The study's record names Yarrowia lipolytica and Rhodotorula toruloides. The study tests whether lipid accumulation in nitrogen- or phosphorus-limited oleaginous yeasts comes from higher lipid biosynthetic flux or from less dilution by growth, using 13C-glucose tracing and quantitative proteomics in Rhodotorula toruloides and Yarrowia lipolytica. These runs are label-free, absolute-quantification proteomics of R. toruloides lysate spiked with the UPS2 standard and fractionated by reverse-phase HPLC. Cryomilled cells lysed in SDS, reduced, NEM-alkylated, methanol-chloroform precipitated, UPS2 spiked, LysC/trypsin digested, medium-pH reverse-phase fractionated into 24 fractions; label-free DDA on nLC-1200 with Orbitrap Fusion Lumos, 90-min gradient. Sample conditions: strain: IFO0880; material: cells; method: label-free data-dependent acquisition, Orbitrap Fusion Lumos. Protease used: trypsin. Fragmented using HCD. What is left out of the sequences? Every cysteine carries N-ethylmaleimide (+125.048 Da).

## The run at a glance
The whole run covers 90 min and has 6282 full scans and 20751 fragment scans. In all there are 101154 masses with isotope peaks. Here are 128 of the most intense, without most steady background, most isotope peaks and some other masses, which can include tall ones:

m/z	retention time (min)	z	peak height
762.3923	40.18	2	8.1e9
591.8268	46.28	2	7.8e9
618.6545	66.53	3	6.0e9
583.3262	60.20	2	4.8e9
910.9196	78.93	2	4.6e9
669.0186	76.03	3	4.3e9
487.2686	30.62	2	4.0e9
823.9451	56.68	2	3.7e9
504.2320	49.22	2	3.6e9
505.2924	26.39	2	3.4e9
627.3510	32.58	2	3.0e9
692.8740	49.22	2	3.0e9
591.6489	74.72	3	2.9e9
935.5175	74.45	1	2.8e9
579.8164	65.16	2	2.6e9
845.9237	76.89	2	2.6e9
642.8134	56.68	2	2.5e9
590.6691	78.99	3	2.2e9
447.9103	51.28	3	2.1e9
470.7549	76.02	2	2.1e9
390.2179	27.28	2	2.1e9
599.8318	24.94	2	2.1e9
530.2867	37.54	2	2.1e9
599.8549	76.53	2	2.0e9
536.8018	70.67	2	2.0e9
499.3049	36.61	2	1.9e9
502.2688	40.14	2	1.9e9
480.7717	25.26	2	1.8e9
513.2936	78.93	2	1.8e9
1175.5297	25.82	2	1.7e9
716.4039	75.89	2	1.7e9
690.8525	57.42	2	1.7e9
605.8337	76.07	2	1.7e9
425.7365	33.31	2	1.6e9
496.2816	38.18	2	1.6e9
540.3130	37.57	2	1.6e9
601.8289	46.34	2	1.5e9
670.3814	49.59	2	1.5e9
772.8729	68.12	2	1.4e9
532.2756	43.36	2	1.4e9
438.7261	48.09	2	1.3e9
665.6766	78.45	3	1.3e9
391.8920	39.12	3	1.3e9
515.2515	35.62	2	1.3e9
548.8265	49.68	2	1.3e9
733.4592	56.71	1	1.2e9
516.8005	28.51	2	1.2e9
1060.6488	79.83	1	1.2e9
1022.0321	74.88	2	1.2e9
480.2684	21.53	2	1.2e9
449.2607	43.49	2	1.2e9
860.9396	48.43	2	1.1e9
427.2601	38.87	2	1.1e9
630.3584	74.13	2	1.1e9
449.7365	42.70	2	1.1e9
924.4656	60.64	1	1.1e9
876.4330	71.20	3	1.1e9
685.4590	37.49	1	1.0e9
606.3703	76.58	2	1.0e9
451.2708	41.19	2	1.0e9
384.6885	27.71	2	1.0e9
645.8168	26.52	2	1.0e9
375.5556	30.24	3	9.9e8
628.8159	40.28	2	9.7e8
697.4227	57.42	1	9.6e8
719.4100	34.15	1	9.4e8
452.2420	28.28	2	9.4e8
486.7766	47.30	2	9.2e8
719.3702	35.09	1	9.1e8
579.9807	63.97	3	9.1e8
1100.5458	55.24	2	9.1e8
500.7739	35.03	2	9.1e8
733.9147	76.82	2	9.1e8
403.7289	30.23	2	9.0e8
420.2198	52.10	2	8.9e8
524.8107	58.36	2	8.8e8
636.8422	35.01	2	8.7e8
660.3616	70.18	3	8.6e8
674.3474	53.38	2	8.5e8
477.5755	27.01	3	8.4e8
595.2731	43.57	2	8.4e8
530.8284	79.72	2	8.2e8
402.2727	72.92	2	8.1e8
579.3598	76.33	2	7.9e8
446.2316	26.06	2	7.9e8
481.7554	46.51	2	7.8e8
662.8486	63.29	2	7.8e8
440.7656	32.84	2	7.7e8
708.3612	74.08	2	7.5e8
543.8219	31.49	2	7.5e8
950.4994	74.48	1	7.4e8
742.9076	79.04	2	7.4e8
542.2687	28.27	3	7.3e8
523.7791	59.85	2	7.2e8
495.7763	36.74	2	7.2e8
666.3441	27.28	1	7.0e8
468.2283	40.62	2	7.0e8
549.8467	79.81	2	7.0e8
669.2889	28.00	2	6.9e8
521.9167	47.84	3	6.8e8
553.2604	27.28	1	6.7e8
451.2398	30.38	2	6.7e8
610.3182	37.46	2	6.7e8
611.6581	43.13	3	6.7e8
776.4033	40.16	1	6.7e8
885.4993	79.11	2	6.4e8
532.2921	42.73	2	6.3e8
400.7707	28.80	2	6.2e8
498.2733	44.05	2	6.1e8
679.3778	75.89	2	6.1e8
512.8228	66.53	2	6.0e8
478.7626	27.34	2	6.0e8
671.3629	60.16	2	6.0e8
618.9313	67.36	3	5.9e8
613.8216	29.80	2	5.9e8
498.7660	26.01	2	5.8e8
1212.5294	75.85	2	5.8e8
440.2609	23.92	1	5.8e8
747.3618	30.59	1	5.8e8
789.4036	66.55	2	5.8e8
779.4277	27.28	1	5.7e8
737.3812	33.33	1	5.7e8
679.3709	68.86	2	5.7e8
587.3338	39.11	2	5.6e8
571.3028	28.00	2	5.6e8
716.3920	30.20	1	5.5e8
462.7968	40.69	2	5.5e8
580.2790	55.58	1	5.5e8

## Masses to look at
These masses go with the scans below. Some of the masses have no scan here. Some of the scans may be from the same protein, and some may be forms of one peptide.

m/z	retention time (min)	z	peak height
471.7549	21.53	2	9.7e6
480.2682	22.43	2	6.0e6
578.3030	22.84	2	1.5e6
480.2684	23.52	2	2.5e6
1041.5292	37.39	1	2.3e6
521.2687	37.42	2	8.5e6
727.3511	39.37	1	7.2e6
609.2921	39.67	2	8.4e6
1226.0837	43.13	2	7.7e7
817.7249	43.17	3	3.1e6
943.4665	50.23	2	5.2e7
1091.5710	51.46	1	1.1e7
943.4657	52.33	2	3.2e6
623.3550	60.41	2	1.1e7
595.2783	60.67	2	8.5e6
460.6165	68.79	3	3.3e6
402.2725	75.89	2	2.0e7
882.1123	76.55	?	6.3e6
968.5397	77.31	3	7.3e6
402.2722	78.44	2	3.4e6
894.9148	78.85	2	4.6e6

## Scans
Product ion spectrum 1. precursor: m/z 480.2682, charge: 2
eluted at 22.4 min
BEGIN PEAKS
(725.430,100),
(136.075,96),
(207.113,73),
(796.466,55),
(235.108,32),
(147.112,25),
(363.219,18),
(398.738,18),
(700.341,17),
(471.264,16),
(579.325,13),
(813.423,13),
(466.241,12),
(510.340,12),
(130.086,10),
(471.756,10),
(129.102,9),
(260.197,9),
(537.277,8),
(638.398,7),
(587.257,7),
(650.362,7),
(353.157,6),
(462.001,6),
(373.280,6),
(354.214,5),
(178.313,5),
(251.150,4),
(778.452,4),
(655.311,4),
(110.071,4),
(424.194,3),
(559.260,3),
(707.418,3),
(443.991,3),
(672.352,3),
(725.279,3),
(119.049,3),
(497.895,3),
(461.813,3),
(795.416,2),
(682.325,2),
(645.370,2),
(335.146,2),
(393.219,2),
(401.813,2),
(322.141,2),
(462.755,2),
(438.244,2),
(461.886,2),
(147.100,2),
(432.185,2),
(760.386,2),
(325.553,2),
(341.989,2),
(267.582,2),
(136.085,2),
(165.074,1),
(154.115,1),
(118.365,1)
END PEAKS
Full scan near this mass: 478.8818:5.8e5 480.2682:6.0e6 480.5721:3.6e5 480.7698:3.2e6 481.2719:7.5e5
Best hit: YASQHLIK, possible, 50%; or YASQHLLK, possible, 50%
These differ only by I and L, which have the same mass.
Interpreted peaks, assuming the first: y1 147.112, y2 260.197, y3 373.280, y4 510.340, y5 638.398, y6 725.430, y6²⁺ 363.219, y7 796.466, y7²⁺ 398.738, b2 235.108, b3 322.141, b5 587.257, b6 700.341, b7 813.423, y1-H2O 129.102, y1-NH3 130.086, y6-H2O 707.418, y6-H2O²⁺ 354.214, y7-H2O 778.452, b4-H2O 432.185, b6-H2O 682.325, b7-H2O 795.416, a2 207.113, a5 559.260, parent-H2O²⁺ 471.264, parent-NH3²⁺ 471.756, internal-HL 251.150, internal-SQH-H2O 335.146, internal-SQH 353.157, internal-ASQH 424.194, internal-SQHL 466.241, immonium H 110.071, immonium Y 136.075

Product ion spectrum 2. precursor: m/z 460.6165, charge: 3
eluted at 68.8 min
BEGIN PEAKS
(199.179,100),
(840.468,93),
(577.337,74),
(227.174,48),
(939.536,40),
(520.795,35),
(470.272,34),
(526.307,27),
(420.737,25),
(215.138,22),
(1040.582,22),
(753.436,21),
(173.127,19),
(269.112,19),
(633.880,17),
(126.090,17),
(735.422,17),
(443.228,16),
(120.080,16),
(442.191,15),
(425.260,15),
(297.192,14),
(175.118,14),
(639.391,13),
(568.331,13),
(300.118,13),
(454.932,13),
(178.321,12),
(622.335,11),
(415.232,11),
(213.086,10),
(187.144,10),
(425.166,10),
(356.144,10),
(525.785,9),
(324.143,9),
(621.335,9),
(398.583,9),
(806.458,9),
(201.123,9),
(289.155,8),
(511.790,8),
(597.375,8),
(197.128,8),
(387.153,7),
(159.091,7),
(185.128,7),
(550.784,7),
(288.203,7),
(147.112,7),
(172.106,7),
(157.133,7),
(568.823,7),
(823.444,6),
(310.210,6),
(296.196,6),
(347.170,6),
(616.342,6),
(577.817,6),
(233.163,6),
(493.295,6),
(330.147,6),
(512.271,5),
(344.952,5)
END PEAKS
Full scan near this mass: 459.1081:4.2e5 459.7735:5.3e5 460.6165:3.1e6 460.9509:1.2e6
Best hit: ILLTVSNLTHLR, confident, 99%
Interpreted peaks: y1 175.118, y2 288.203, y3 425.260, y4 526.307, y5 639.391, y6 753.436, y7 840.468, y7²⁺ 420.737, y8 939.536, y8²⁺ 470.272, y9 1040.582, y9²⁺ 520.795, y10²⁺ 577.337, y11²⁺ 633.880, b2 227.174, y6-H2O 735.422, y7-NH3 823.444, y9-H2O²⁺ 511.790, y10-H2O²⁺ 568.331, y10-NH3²⁺ 568.823, a2 199.179, internal-TV-CO 173.127, internal-LT-CO 187.144, internal-LT-H2O 197.128, internal-TV 201.123, internal-LT 215.138

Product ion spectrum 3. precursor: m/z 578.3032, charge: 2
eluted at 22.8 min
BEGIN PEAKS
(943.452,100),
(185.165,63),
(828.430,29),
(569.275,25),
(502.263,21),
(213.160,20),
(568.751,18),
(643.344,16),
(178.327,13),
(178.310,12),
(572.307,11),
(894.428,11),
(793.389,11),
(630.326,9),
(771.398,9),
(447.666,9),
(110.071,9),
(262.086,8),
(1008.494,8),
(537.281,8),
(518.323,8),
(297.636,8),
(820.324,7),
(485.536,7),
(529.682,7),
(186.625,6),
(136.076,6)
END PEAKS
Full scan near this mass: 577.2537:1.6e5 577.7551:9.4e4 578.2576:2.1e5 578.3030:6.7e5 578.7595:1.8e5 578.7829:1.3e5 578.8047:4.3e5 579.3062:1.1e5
Best hit: VIDGGAAAQEPK, probable, 90%
Interpreted peaks: y5 572.307, y6 643.344, y8 771.398, y9 828.430, y10 943.452, b2 213.160, b10-H2O 894.428, a2 185.165

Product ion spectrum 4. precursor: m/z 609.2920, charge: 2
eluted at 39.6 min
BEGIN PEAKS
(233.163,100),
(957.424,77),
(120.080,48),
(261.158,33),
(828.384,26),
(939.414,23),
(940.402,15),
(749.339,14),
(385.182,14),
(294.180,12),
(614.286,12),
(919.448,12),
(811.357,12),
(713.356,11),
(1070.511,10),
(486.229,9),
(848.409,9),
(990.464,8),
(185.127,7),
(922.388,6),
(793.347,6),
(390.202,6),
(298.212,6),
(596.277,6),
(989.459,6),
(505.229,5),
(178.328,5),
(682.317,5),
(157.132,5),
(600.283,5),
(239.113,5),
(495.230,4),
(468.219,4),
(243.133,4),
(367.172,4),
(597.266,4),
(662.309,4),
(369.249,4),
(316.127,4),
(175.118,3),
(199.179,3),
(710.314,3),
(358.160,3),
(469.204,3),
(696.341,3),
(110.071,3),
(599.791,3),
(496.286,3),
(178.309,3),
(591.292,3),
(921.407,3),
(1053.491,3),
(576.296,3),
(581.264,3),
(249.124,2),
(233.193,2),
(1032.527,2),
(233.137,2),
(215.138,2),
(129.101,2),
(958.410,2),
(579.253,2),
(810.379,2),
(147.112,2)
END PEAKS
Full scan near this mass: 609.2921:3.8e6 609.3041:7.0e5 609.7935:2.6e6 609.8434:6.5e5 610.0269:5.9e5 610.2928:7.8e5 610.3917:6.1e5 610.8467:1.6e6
Best hit: FLEDVQTHTQ, confident, 99%
Interpreted peaks: y3 385.182, y4 486.229, y5 614.286, y6 713.356, y7 828.384, y8 957.424, y9 1070.511, b2 261.158, b3 390.202, b4 505.229, y3-H2O 367.172, y4-H2O 468.219, y4-NH3 469.204, y5-H2O 596.277, y5-NH3 597.266, y7-H2O 810.379, y7-NH3 811.357, y8-H2O 939.414, y8-NH3 940.402, b9-H2O 1053.491, a2 233.163, parent-H2O²⁺ 600.283, internal-LE-CO 215.138, internal-TH 239.113, internal-LE 243.133, internal-LED 358.160, immonium H 110.071, immonium F 120.080

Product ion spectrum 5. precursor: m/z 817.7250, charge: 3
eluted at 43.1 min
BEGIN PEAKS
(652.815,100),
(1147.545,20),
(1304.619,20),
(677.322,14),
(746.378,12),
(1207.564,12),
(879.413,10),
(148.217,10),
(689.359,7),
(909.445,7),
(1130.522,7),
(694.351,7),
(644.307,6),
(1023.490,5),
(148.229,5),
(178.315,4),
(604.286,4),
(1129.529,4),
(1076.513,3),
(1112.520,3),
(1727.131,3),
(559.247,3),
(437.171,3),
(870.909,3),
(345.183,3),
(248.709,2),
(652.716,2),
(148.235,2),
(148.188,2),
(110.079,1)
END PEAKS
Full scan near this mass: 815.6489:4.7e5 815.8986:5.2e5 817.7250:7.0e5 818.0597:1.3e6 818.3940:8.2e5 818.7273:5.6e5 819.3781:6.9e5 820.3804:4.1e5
Best hit: GPSPQNIPNGGGAPPSNYGPSSVGSR, probable, 90%
Interpreted peaks: y7 689.359, y7²⁺ 345.183, y8 746.378, y9 909.445, y10 1023.490, y12 1207.564, y12²⁺ 604.286, y13 1304.619, y13²⁺ 652.815, y19²⁺ 879.413, b7 694.351, b12 1076.513, b13 1147.545, y13-NH3²⁺ 644.307, y19-NH3²⁺ 870.909, b7-NH3 677.322, b13-H2O 1129.529, b13-NH3 1130.522, internal-PPSNY 559.247

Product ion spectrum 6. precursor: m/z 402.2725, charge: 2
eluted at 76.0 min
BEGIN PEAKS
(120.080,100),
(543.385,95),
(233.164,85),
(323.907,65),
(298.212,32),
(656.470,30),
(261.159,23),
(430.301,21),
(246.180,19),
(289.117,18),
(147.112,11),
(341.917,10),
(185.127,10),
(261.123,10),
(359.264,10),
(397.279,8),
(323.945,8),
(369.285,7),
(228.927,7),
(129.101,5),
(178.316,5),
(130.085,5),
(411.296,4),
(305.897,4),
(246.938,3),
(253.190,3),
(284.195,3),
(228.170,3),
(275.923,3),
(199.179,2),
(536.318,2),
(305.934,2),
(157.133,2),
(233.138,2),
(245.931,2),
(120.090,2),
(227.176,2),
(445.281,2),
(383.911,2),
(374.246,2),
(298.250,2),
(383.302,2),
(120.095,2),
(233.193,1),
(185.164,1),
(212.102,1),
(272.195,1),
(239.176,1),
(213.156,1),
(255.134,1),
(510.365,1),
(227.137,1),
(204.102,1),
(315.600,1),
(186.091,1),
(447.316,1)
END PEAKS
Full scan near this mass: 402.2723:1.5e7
Best hit: FLLALVK, confident, 99%
Interpreted peaks: y1 147.112, y2 246.180, y3 359.264, y4 430.301, y5 543.385, y5²⁺ 272.195, y6 656.470, b2 261.159, b3 374.246, b4 445.281, y1-H2O 129.101, y1-NH3 130.085, y2-H2O 228.170, a2 233.164, internal-LA-CO 157.133, internal-LA 185.127, internal-LL-CO 199.179, internal-LL 227.176, internal-ALV 284.195, internal-LLA 298.212, internal-LALV 397.279, internal-LLAL 411.296, immonium F 120.080

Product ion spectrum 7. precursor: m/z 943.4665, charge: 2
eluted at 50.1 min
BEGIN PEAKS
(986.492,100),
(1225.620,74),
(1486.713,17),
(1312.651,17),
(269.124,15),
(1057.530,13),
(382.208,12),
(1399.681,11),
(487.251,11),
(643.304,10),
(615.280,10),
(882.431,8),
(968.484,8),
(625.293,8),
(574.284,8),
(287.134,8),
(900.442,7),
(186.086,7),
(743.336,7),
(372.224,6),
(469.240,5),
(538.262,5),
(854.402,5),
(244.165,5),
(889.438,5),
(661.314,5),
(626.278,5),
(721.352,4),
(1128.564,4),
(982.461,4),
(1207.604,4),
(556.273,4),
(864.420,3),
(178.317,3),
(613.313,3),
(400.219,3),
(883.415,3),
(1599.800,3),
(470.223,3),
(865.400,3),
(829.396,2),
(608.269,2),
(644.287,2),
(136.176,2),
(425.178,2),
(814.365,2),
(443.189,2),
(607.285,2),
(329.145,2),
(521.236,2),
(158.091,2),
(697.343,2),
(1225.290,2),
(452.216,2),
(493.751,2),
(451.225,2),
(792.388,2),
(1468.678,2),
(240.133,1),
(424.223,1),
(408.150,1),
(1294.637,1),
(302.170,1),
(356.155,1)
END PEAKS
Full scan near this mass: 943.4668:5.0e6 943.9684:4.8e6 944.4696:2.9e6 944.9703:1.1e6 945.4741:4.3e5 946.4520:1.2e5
Best hit: NATLSSSPAAPPAFSN[+0.9840]GAPK, possible, 60%; or anything else, possible, 40%
Interpreted peaks: y2 244.165, y4 372.224, y7 721.352, y8 792.388, y9 889.438, y10 986.492, y10²⁺ 493.751, y11 1057.530, y12 1128.564, y13 1225.620, y13²⁺ 613.313, y16 1486.713, y17 1599.800, b2 186.086, b3 287.134, b4 400.219, b5 487.251, b6 574.284, b7 661.314, b10 900.442, b14 1312.651, b15 1399.681, y10-H2O 968.484, y13-H2O 1207.604, b3-H2O 269.124, b4-H2O 382.208, b5-H2O 469.240, b5-NH3 470.223, b6-H2O 556.273, b7-H2O 643.304, b7-NH3 644.287, b10-H2O 882.431, b10-NH3 883.415, b14-H2O 1294.637, a2 158.091, internal-PAA 240.133, internal-TLS 302.170, internal-PPAFSN[+0.9840] 615.280

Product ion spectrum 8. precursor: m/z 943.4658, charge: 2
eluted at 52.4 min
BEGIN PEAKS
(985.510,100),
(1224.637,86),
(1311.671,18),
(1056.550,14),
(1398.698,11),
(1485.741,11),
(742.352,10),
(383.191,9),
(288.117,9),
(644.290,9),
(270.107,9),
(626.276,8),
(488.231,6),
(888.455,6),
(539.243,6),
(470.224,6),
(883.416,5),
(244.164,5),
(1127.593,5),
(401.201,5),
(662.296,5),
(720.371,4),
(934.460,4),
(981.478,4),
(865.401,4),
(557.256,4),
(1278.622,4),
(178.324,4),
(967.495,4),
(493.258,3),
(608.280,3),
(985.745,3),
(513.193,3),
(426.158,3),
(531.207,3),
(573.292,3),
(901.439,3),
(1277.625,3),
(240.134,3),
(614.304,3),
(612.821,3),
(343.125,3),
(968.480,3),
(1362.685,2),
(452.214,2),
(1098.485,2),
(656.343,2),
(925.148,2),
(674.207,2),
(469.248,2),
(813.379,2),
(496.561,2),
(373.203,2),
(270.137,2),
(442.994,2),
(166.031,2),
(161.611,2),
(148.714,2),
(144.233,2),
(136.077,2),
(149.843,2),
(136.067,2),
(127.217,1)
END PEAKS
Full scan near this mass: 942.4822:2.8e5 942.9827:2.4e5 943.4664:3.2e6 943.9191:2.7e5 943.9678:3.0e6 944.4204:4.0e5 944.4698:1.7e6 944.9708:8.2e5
Best hit: N[+0.9840]ATLSSSPAAPPAFSNGAPK, confident, 98%
Interpreted peaks: y2 244.164, y6 573.292, y7 720.371, y9 888.455, y10 985.510, y10²⁺ 493.258, y11 1056.550, y12 1127.593, y13 1224.637, y13²⁺ 612.821, y14 1311.671, y14²⁺ 656.343, y15 1398.698, y16 1485.741, b3 288.117, b4 401.201, b5 488.231, b7 662.296, b10 901.439, y5-NH3 469.248, y10-H2O 967.495, y10-NH3 968.480, b3-H2O 270.107, b4-H2O 383.191, b5-H2O 470.224, b6-H2O 557.256, b7-H2O 644.290, b10-H2O 883.416, parent-H2O²⁺ 934.460, internal-PAA 240.134

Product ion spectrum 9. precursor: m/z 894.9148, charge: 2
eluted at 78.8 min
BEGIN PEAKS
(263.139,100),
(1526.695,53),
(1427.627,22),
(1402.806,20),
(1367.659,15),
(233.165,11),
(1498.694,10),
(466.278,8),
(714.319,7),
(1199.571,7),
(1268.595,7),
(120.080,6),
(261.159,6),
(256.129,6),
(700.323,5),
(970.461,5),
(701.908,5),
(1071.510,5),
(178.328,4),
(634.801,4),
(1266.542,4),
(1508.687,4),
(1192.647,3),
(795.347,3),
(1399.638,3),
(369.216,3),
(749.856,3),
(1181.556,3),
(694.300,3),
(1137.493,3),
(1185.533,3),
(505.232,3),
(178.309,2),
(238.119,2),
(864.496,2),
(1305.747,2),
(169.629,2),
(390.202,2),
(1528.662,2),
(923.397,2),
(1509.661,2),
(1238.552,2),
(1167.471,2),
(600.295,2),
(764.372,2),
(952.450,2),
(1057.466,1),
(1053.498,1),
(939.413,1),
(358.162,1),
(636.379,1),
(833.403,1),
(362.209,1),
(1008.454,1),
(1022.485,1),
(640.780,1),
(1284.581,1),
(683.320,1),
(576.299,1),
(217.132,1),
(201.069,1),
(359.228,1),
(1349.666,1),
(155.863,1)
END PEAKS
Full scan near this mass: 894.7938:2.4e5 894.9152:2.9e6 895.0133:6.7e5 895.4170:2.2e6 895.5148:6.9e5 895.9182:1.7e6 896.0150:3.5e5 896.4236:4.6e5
Relative to scan 4, the neutral mass is about 571.25 Da heavier. The peaks in common include that scan's b2, b3 and b4. Shifted by that mass: that scan's y4 to 1057.466 (y8 here), y5 to 1185.533 (y9 here), y7 to 1399.638 (y11 here), y8 to 1528.662 (y12 here).
Best hit: FLEDVQTHTQCVPF, confident, 99%
Interpreted peaks: y2 263.139, y3 362.209, y8 1057.466, y9 1185.533, y11 1399.638, y11²⁺ 700.323, y12 1528.662, b2 261.159, b3 390.202, b4 505.232, b7 833.403, b8 970.461, b9 1071.510, b10 1199.571, b10²⁺ 600.295, b11 1427.627, b11²⁺ 714.319, b12 1526.695, y7-NH3 939.413, b8-H2O 952.450, b9-H2O 1053.498, b10-H2O 1181.556, b12-H2O 1508.687, b12-NH3 1509.661, a2 233.165, a12 1498.694, internal-LED 358.162, immonium F 120.080

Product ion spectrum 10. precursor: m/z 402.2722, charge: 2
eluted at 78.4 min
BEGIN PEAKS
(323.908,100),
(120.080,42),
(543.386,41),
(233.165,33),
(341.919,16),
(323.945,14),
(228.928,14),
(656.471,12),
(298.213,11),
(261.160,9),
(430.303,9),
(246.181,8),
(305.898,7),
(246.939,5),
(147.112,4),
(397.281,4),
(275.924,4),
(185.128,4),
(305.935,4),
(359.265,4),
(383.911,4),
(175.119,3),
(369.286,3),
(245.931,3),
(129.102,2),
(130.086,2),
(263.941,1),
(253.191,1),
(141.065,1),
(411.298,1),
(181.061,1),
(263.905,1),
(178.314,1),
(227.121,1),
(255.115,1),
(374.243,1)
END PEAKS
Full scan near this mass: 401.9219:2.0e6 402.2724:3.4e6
The same precursor as scan 6, but 2 min later. Shared peaks include scan 6's b2, b3, y1, y2, y3, y4, y5 and y6.
Best hit: FLLALVK, confident, 99%
Interpreted peaks: y1 147.112, y2 246.181, y3 359.265, y4 430.303, y5 543.386, y6 656.471, b2 261.160, b3 374.243, y1-H2O 129.102, y1-NH3 130.086, a2 233.165, internal-LA 185.128, internal-LLA 298.213, internal-LALV 397.281, internal-LLAL 411.298, immonium F 120.080

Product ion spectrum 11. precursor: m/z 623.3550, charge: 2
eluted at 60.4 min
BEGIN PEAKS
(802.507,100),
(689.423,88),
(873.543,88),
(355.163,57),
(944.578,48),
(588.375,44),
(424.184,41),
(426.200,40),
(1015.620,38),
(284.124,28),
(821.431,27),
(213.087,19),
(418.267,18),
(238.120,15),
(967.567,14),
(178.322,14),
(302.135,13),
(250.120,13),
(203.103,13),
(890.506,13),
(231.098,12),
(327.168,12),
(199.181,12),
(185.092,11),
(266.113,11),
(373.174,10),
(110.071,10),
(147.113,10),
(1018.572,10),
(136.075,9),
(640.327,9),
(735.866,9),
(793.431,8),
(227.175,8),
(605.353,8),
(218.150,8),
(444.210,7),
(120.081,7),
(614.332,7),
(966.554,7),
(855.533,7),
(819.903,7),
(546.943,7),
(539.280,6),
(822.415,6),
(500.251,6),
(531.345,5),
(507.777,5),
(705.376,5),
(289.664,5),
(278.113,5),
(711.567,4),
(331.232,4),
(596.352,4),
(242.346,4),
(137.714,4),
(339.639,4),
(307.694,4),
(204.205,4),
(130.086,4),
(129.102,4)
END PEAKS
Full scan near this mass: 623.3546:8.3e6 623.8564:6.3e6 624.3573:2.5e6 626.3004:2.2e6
Best hit: ETAAALTGLSLAK, confident, 99%
Interpreted peaks: y1 147.113, y2 218.150, y3 331.232, y4 418.267, y5 531.345, y6 588.375, y7 689.423, y8 802.507, y9 873.543, y10 944.578, y11 1015.620, b2 231.098, b3 302.135, b4 373.174, b5 444.210, y1-H2O 129.102, y1-NH3 130.086, y9-H2O 855.533, b2-H2O 213.087, b3-H2O 284.124, b4-H2O 355.163, b5-H2O 426.200, b6-H2O 539.280, b7-H2O 640.327, a2 203.103

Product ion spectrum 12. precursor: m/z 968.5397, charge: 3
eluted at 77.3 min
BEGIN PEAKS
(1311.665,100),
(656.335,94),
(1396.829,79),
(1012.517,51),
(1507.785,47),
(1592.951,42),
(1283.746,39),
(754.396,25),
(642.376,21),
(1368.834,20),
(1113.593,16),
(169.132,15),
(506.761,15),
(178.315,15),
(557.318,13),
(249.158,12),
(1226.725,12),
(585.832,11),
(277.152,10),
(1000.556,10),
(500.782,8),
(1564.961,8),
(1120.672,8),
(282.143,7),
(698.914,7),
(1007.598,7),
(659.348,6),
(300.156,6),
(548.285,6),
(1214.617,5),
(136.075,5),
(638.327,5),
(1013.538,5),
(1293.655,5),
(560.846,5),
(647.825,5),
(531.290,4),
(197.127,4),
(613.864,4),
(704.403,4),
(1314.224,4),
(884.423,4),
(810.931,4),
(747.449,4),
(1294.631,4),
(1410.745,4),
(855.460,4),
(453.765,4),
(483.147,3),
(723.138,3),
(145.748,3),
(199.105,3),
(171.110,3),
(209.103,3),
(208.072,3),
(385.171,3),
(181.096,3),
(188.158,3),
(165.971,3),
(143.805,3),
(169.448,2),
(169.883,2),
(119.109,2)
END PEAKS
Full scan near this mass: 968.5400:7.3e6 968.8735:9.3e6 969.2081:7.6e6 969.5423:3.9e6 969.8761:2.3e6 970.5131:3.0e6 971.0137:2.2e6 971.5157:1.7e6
Best hit: YILASRPAQLLGLPVPTTPQQQQQQK, confident, 99%
Interpreted peaks: y4 531.290, y5 659.348, y8 1012.517, y8²⁺ 506.761, y10 1214.617, y11 1311.665, y11²⁺ 656.335, y12 1410.745, y13 1507.785, y13²⁺ 754.396, y14²⁺ 810.931, y24²⁺ 1314.224, b2 277.152, b6 704.403, b9 1000.556, b9²⁺ 500.782, b10²⁺ 557.318, b11 1226.725, b11²⁺ 613.864, b12 1283.746, b12²⁺ 642.376, b13 1396.829, b13²⁺ 698.914, b14²⁺ 747.449, b15 1592.951, y9-H2O²⁺ 548.285, y11-H2O 1293.655, y11-NH3 1294.631, y11-NH3²⁺ 647.825, a2 249.158, a13 1368.834, a15 1564.961, internal-PV-CO 169.132, internal-PV 197.127, internal-PTT-H2O 282.143, internal-PTT 300.156, immonium Y 136.075

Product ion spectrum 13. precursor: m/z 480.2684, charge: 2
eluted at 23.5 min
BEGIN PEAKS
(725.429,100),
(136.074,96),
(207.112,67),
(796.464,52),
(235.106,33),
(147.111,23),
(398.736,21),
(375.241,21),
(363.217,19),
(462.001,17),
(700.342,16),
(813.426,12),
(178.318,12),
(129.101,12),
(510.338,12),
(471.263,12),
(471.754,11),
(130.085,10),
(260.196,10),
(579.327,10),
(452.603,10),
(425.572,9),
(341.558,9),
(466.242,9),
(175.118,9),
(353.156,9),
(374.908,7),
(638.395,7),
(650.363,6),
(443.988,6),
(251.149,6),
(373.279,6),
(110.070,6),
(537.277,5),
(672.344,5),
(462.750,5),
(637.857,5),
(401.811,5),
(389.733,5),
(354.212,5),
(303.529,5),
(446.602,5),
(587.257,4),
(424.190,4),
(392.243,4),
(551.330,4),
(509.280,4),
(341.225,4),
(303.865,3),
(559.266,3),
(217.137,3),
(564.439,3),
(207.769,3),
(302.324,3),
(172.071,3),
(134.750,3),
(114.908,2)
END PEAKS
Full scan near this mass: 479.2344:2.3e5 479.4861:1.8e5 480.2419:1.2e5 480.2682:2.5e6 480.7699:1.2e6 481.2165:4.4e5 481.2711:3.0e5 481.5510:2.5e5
Best hit: YASQHLIK, possible, 50%; or YASQHLLK, possible, 50%
These differ only by I and L, which have the same mass.
Interpreted peaks, assuming the first: y1 147.111, y2 260.196, y3 373.279, y4 510.338, y5 638.395, y6 725.429, y6²⁺ 363.217, y7 796.464, y7²⁺ 398.736, b2 235.106, b5 587.257, b6 700.342, b7 813.426, y1-H2O 129.101, y1-NH3 130.085, y6-H2O²⁺ 354.212, y7-H2O²⁺ 389.733, a2 207.112, a6 672.344, parent-H2O²⁺ 471.263, parent-NH3²⁺ 471.754, internal-HL 251.149, internal-SQH 353.156, internal-ASQH 424.190, internal-SQHL 466.242, immonium H 110.070, immonium Y 136.074

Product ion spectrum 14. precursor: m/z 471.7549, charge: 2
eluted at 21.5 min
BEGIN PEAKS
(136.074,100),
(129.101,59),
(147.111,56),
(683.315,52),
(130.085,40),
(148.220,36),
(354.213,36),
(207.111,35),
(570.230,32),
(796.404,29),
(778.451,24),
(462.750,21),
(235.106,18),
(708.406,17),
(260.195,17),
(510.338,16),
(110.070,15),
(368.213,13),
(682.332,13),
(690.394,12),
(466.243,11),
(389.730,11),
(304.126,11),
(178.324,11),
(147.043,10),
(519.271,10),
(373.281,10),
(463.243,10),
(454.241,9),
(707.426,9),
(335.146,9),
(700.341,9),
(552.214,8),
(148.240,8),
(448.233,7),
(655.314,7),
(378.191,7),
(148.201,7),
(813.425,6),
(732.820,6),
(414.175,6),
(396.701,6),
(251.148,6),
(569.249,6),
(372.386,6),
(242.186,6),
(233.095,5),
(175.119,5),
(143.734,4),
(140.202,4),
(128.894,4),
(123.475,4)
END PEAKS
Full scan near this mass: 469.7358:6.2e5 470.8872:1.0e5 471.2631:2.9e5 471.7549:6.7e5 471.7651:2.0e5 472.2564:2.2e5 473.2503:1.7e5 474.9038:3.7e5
Best hit: YASQ[-17.0265]HLIK, unlikely, 35%; or YASQ[-17.0265]HLLK, unlikely, 35%; or anything else, unlikely, 30%
These differ only by I and L, which have the same mass.
Interpreted peaks, assuming the first: y1 147.111, y2 260.195, y3 373.281, y4 510.338, y6 708.406, b2 235.106, b5 570.230, b6 683.315, b7 796.404, y1-H2O 129.101, y1-NH3 130.085, y2-H2O 242.186, y6-H2O 690.394, b3-H2O 304.126, b5-H2O 552.214, a2 207.111, a6 655.314, parent-H2O²⁺ 462.750, parent-NH3²⁺ 463.243, internal-HL 251.148, immonium H 110.070, immonium Y 136.074

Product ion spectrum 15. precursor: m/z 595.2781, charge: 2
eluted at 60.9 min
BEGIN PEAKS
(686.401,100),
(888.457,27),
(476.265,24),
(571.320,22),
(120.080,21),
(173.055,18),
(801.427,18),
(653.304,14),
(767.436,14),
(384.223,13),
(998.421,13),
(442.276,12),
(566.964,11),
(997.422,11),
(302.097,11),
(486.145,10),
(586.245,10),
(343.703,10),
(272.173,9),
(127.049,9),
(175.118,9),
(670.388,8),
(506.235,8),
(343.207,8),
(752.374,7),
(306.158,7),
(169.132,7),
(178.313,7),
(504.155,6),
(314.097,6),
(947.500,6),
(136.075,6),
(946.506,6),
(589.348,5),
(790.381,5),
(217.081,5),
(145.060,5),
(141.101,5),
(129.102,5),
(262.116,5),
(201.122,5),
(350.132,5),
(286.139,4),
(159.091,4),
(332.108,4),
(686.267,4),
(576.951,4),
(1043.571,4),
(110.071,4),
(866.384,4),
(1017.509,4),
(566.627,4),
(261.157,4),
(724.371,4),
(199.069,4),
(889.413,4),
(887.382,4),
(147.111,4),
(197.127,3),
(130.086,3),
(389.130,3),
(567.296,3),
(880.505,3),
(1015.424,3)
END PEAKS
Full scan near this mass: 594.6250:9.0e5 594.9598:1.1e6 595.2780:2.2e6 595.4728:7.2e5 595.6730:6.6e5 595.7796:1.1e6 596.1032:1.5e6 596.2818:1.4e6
Best hit: GDESDPLGLMR, confident, 99%
Interpreted peaks: y1 175.118, y2 306.158, y4 476.265, y5 589.348, y6 686.401, y6²⁺ 343.703, y7 801.427, y8 888.457, y9 1017.509, b2 173.055, b3 302.097, b4 389.130, b5 504.155, b10 1015.424, b5-H2O 486.145, b9-H2O 866.384, b10-H2O 997.422, a2 145.060, internal-ES-H2O 199.069, internal-ES 217.081, internal-DES-H2O 314.097, internal-DES 332.108, b10-H2O+i 998.421

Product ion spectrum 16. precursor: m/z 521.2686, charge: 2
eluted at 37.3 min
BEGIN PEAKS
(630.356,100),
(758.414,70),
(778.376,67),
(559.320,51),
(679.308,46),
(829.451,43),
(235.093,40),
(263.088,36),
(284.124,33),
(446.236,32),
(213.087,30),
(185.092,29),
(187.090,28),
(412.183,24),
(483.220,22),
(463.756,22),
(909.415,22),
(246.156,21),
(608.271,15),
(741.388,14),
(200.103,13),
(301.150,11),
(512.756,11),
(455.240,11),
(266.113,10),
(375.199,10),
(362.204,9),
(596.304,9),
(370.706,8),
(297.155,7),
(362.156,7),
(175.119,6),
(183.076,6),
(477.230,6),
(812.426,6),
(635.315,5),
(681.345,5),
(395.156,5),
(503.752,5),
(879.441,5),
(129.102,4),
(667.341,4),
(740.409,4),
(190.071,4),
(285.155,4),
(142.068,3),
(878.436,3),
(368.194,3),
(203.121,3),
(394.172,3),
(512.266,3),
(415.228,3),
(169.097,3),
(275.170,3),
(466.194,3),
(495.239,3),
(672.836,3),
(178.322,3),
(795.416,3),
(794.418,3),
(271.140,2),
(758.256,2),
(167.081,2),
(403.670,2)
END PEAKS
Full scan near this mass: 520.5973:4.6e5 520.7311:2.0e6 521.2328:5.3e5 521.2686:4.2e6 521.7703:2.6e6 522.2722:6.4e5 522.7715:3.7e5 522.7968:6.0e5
Best hit: DPAQALAEAR, confident, 99%
Interpreted peaks: y1 175.119, y2 246.156, y3 375.199, y4 446.236, y5 559.320, y6 630.356, y7 758.414, y8 829.451, y8²⁺ 415.228, y9²⁺ 463.756, b2 213.087, b3 284.124, b4 412.183, b5 483.220, b6 596.304, b7 667.341, y7-H2O 740.409, y7-NH3 741.388, y7-H2O²⁺ 370.706, y8-NH3 812.426, y9-NH3²⁺ 455.240, b3-H2O 266.113, b4-H2O 394.172, b4-NH3 395.156, b5-NH3 466.194, b8-H2O 778.376, a2 185.092, parent-H2O²⁺ 512.266, parent-NH3²⁺ 512.756, internal-PA 169.097, internal-AQ 200.103, internal-AQA 271.140, internal-PAQ 297.155, internal-PAQA 368.194
Probably co-isolated: MMVAMDSGAK, 2+, precursor 520.73. Ions: b2 263.088, y3 275.170, b3 362.156, y4 362.204, y5 477.230, y6 608.271, y7 679.308, y9 909.415

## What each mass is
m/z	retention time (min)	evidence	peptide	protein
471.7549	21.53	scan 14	YASQ[-17.0265]HLIK (only a guess)	FGENESH: predicted gene_11.181 protein (A0A0K3CJI0), if the peptide is right
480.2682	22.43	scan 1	YASQHLIK (I or L uncertain)	FGENESH: predicted gene_11.181 protein (A0A0K3CJI0)
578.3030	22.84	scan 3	VIDGGAAAQEPK	Exocyst complex component SEC5 (A0A0K3CJY4)
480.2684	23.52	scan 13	YASQHLIK (I or L uncertain)	FGENESH: predicted gene_11.181 protein (A0A0K3CJI0)
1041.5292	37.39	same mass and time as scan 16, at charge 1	DPAQALAEAR	BY PROTMAP: gi|472587272|gb|EMS24771.1| translation initiation factor eIF-4F [Rhodosporidium toruloides NP11] gi|647401199|emb|CDR47281.1| RHTO0S14e01486g1_1 [Rhodosporidium toruloides] (A0A0K3CEB0)
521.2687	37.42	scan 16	DPAQALAEAR	BY PROTMAP: gi|472587272|gb|EMS24771.1| translation initiation factor eIF-4F [Rhodosporidium toruloides NP11] gi|647401199|emb|CDR47281.1| RHTO0S14e01486g1_1 [Rhodosporidium toruloides] (A0A0K3CEB0)
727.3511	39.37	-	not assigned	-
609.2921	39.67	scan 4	FLEDVQTHTQ	FGENESH: predicted gene_11.181 protein (A0A0K3CJI0)
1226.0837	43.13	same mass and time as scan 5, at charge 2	GPSPQNIPNGGGAPPSNYGPSSVGSR	BY PROTMAP: gi|472587272|gb|EMS24771.1| translation initiation factor eIF-4F [Rhodosporidium toruloides NP11] gi|647401199|emb|CDR47281.1| RHTO0S14e01486g1_1 [Rhodosporidium toruloides] (A0A0K3CEB0)
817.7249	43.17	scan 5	GPSPQNIPNGGGAPPSNYGPSSVGSR	BY PROTMAP: gi|472587272|gb|EMS24771.1| translation initiation factor eIF-4F [Rhodosporidium toruloides NP11] gi|647401199|emb|CDR47281.1| RHTO0S14e01486g1_1 [Rhodosporidium toruloides] (A0A0K3CEB0)
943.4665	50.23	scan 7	NATLSSSPAAPPAFSN[+0.9840]GAPK (uncertain)	BY PROTMAP: gi|472587272|gb|EMS24771.1| translation initiation factor eIF-4F [Rhodosporidium toruloides NP11] gi|647401199|emb|CDR47281.1| RHTO0S14e01486g1_1 [Rhodosporidium toruloides] (A0A0K3CEB0), if the peptide is right
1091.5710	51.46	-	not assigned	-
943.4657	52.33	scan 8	N[+0.9840]ATLSSSPAAPPAFSNGAPK	BY PROTMAP: gi|472587272|gb|EMS24771.1| translation initiation factor eIF-4F [Rhodosporidium toruloides NP11] gi|647401199|emb|CDR47281.1| RHTO0S14e01486g1_1 [Rhodosporidium toruloides] (A0A0K3CEB0)
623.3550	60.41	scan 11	ETAAALTGLSLAK	FGENESH: predicted gene_11.181 protein (A0A0K3CJI0)
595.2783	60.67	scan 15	GDESDPLGLMR	Exocyst complex component SEC5 (A0A0K3CJY4)
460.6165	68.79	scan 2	ILLTVSNLTHLR	Exocyst complex component SEC5 (A0A0K3CJY4)
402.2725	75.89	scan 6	FLLALVK	FGENESH: predicted gene_11.181 protein (A0A0K3CJI0)
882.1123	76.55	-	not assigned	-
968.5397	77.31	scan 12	YILASRPAQLLGLPVPTTPQQQQQQK	Exocyst complex component SEC5 (A0A0K3CJY4)
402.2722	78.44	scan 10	FLLALVK	FGENESH: predicted gene_11.181 protein (A0A0K3CJI0)
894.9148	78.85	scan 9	FLEDVQTHTQCVPF	FGENESH: predicted gene_11.181 protein (A0A0K3CJI0)

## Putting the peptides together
- Scans 1, 4, 6, 9, 10, 11 and 13: 5 peptides of FGENESH: predicted gene_11.181 protein (FGENESH: predicted gene_11.181, A0A0K3CJI0). These scans cover residues 35-42, 64-76, 80-93 and 123-129 of its 217 residues. Scan 14 may belong here too.
- Scans 2, 3, 12 and 15: 4 peptides of Exocyst complex component SEC5 (FGENESH: predicted gene_9.179, A0A0K3CJY4). These scans cover residues 139-149, 321-346, 774-785 and 1005-1016 of its 1025 residues.
- Scans 5, 8 and 16: 3 peptides of BY PROTMAP: gi|472587272|gb|EMS24771.1| translation initiation factor eIF-4F [Rhodosporidium toruloides NP11] gi|647401199|emb|CDR47281.1| RHTO0S14e01486g1_1 [Rhodosporidium toruloides] (FGENESH: predicted gene_2.561, A0A0K3CEB0). These scans cover residues 282-301, 433-458 and 834-843 of its 1744 residues. Scan 7 may belong here too.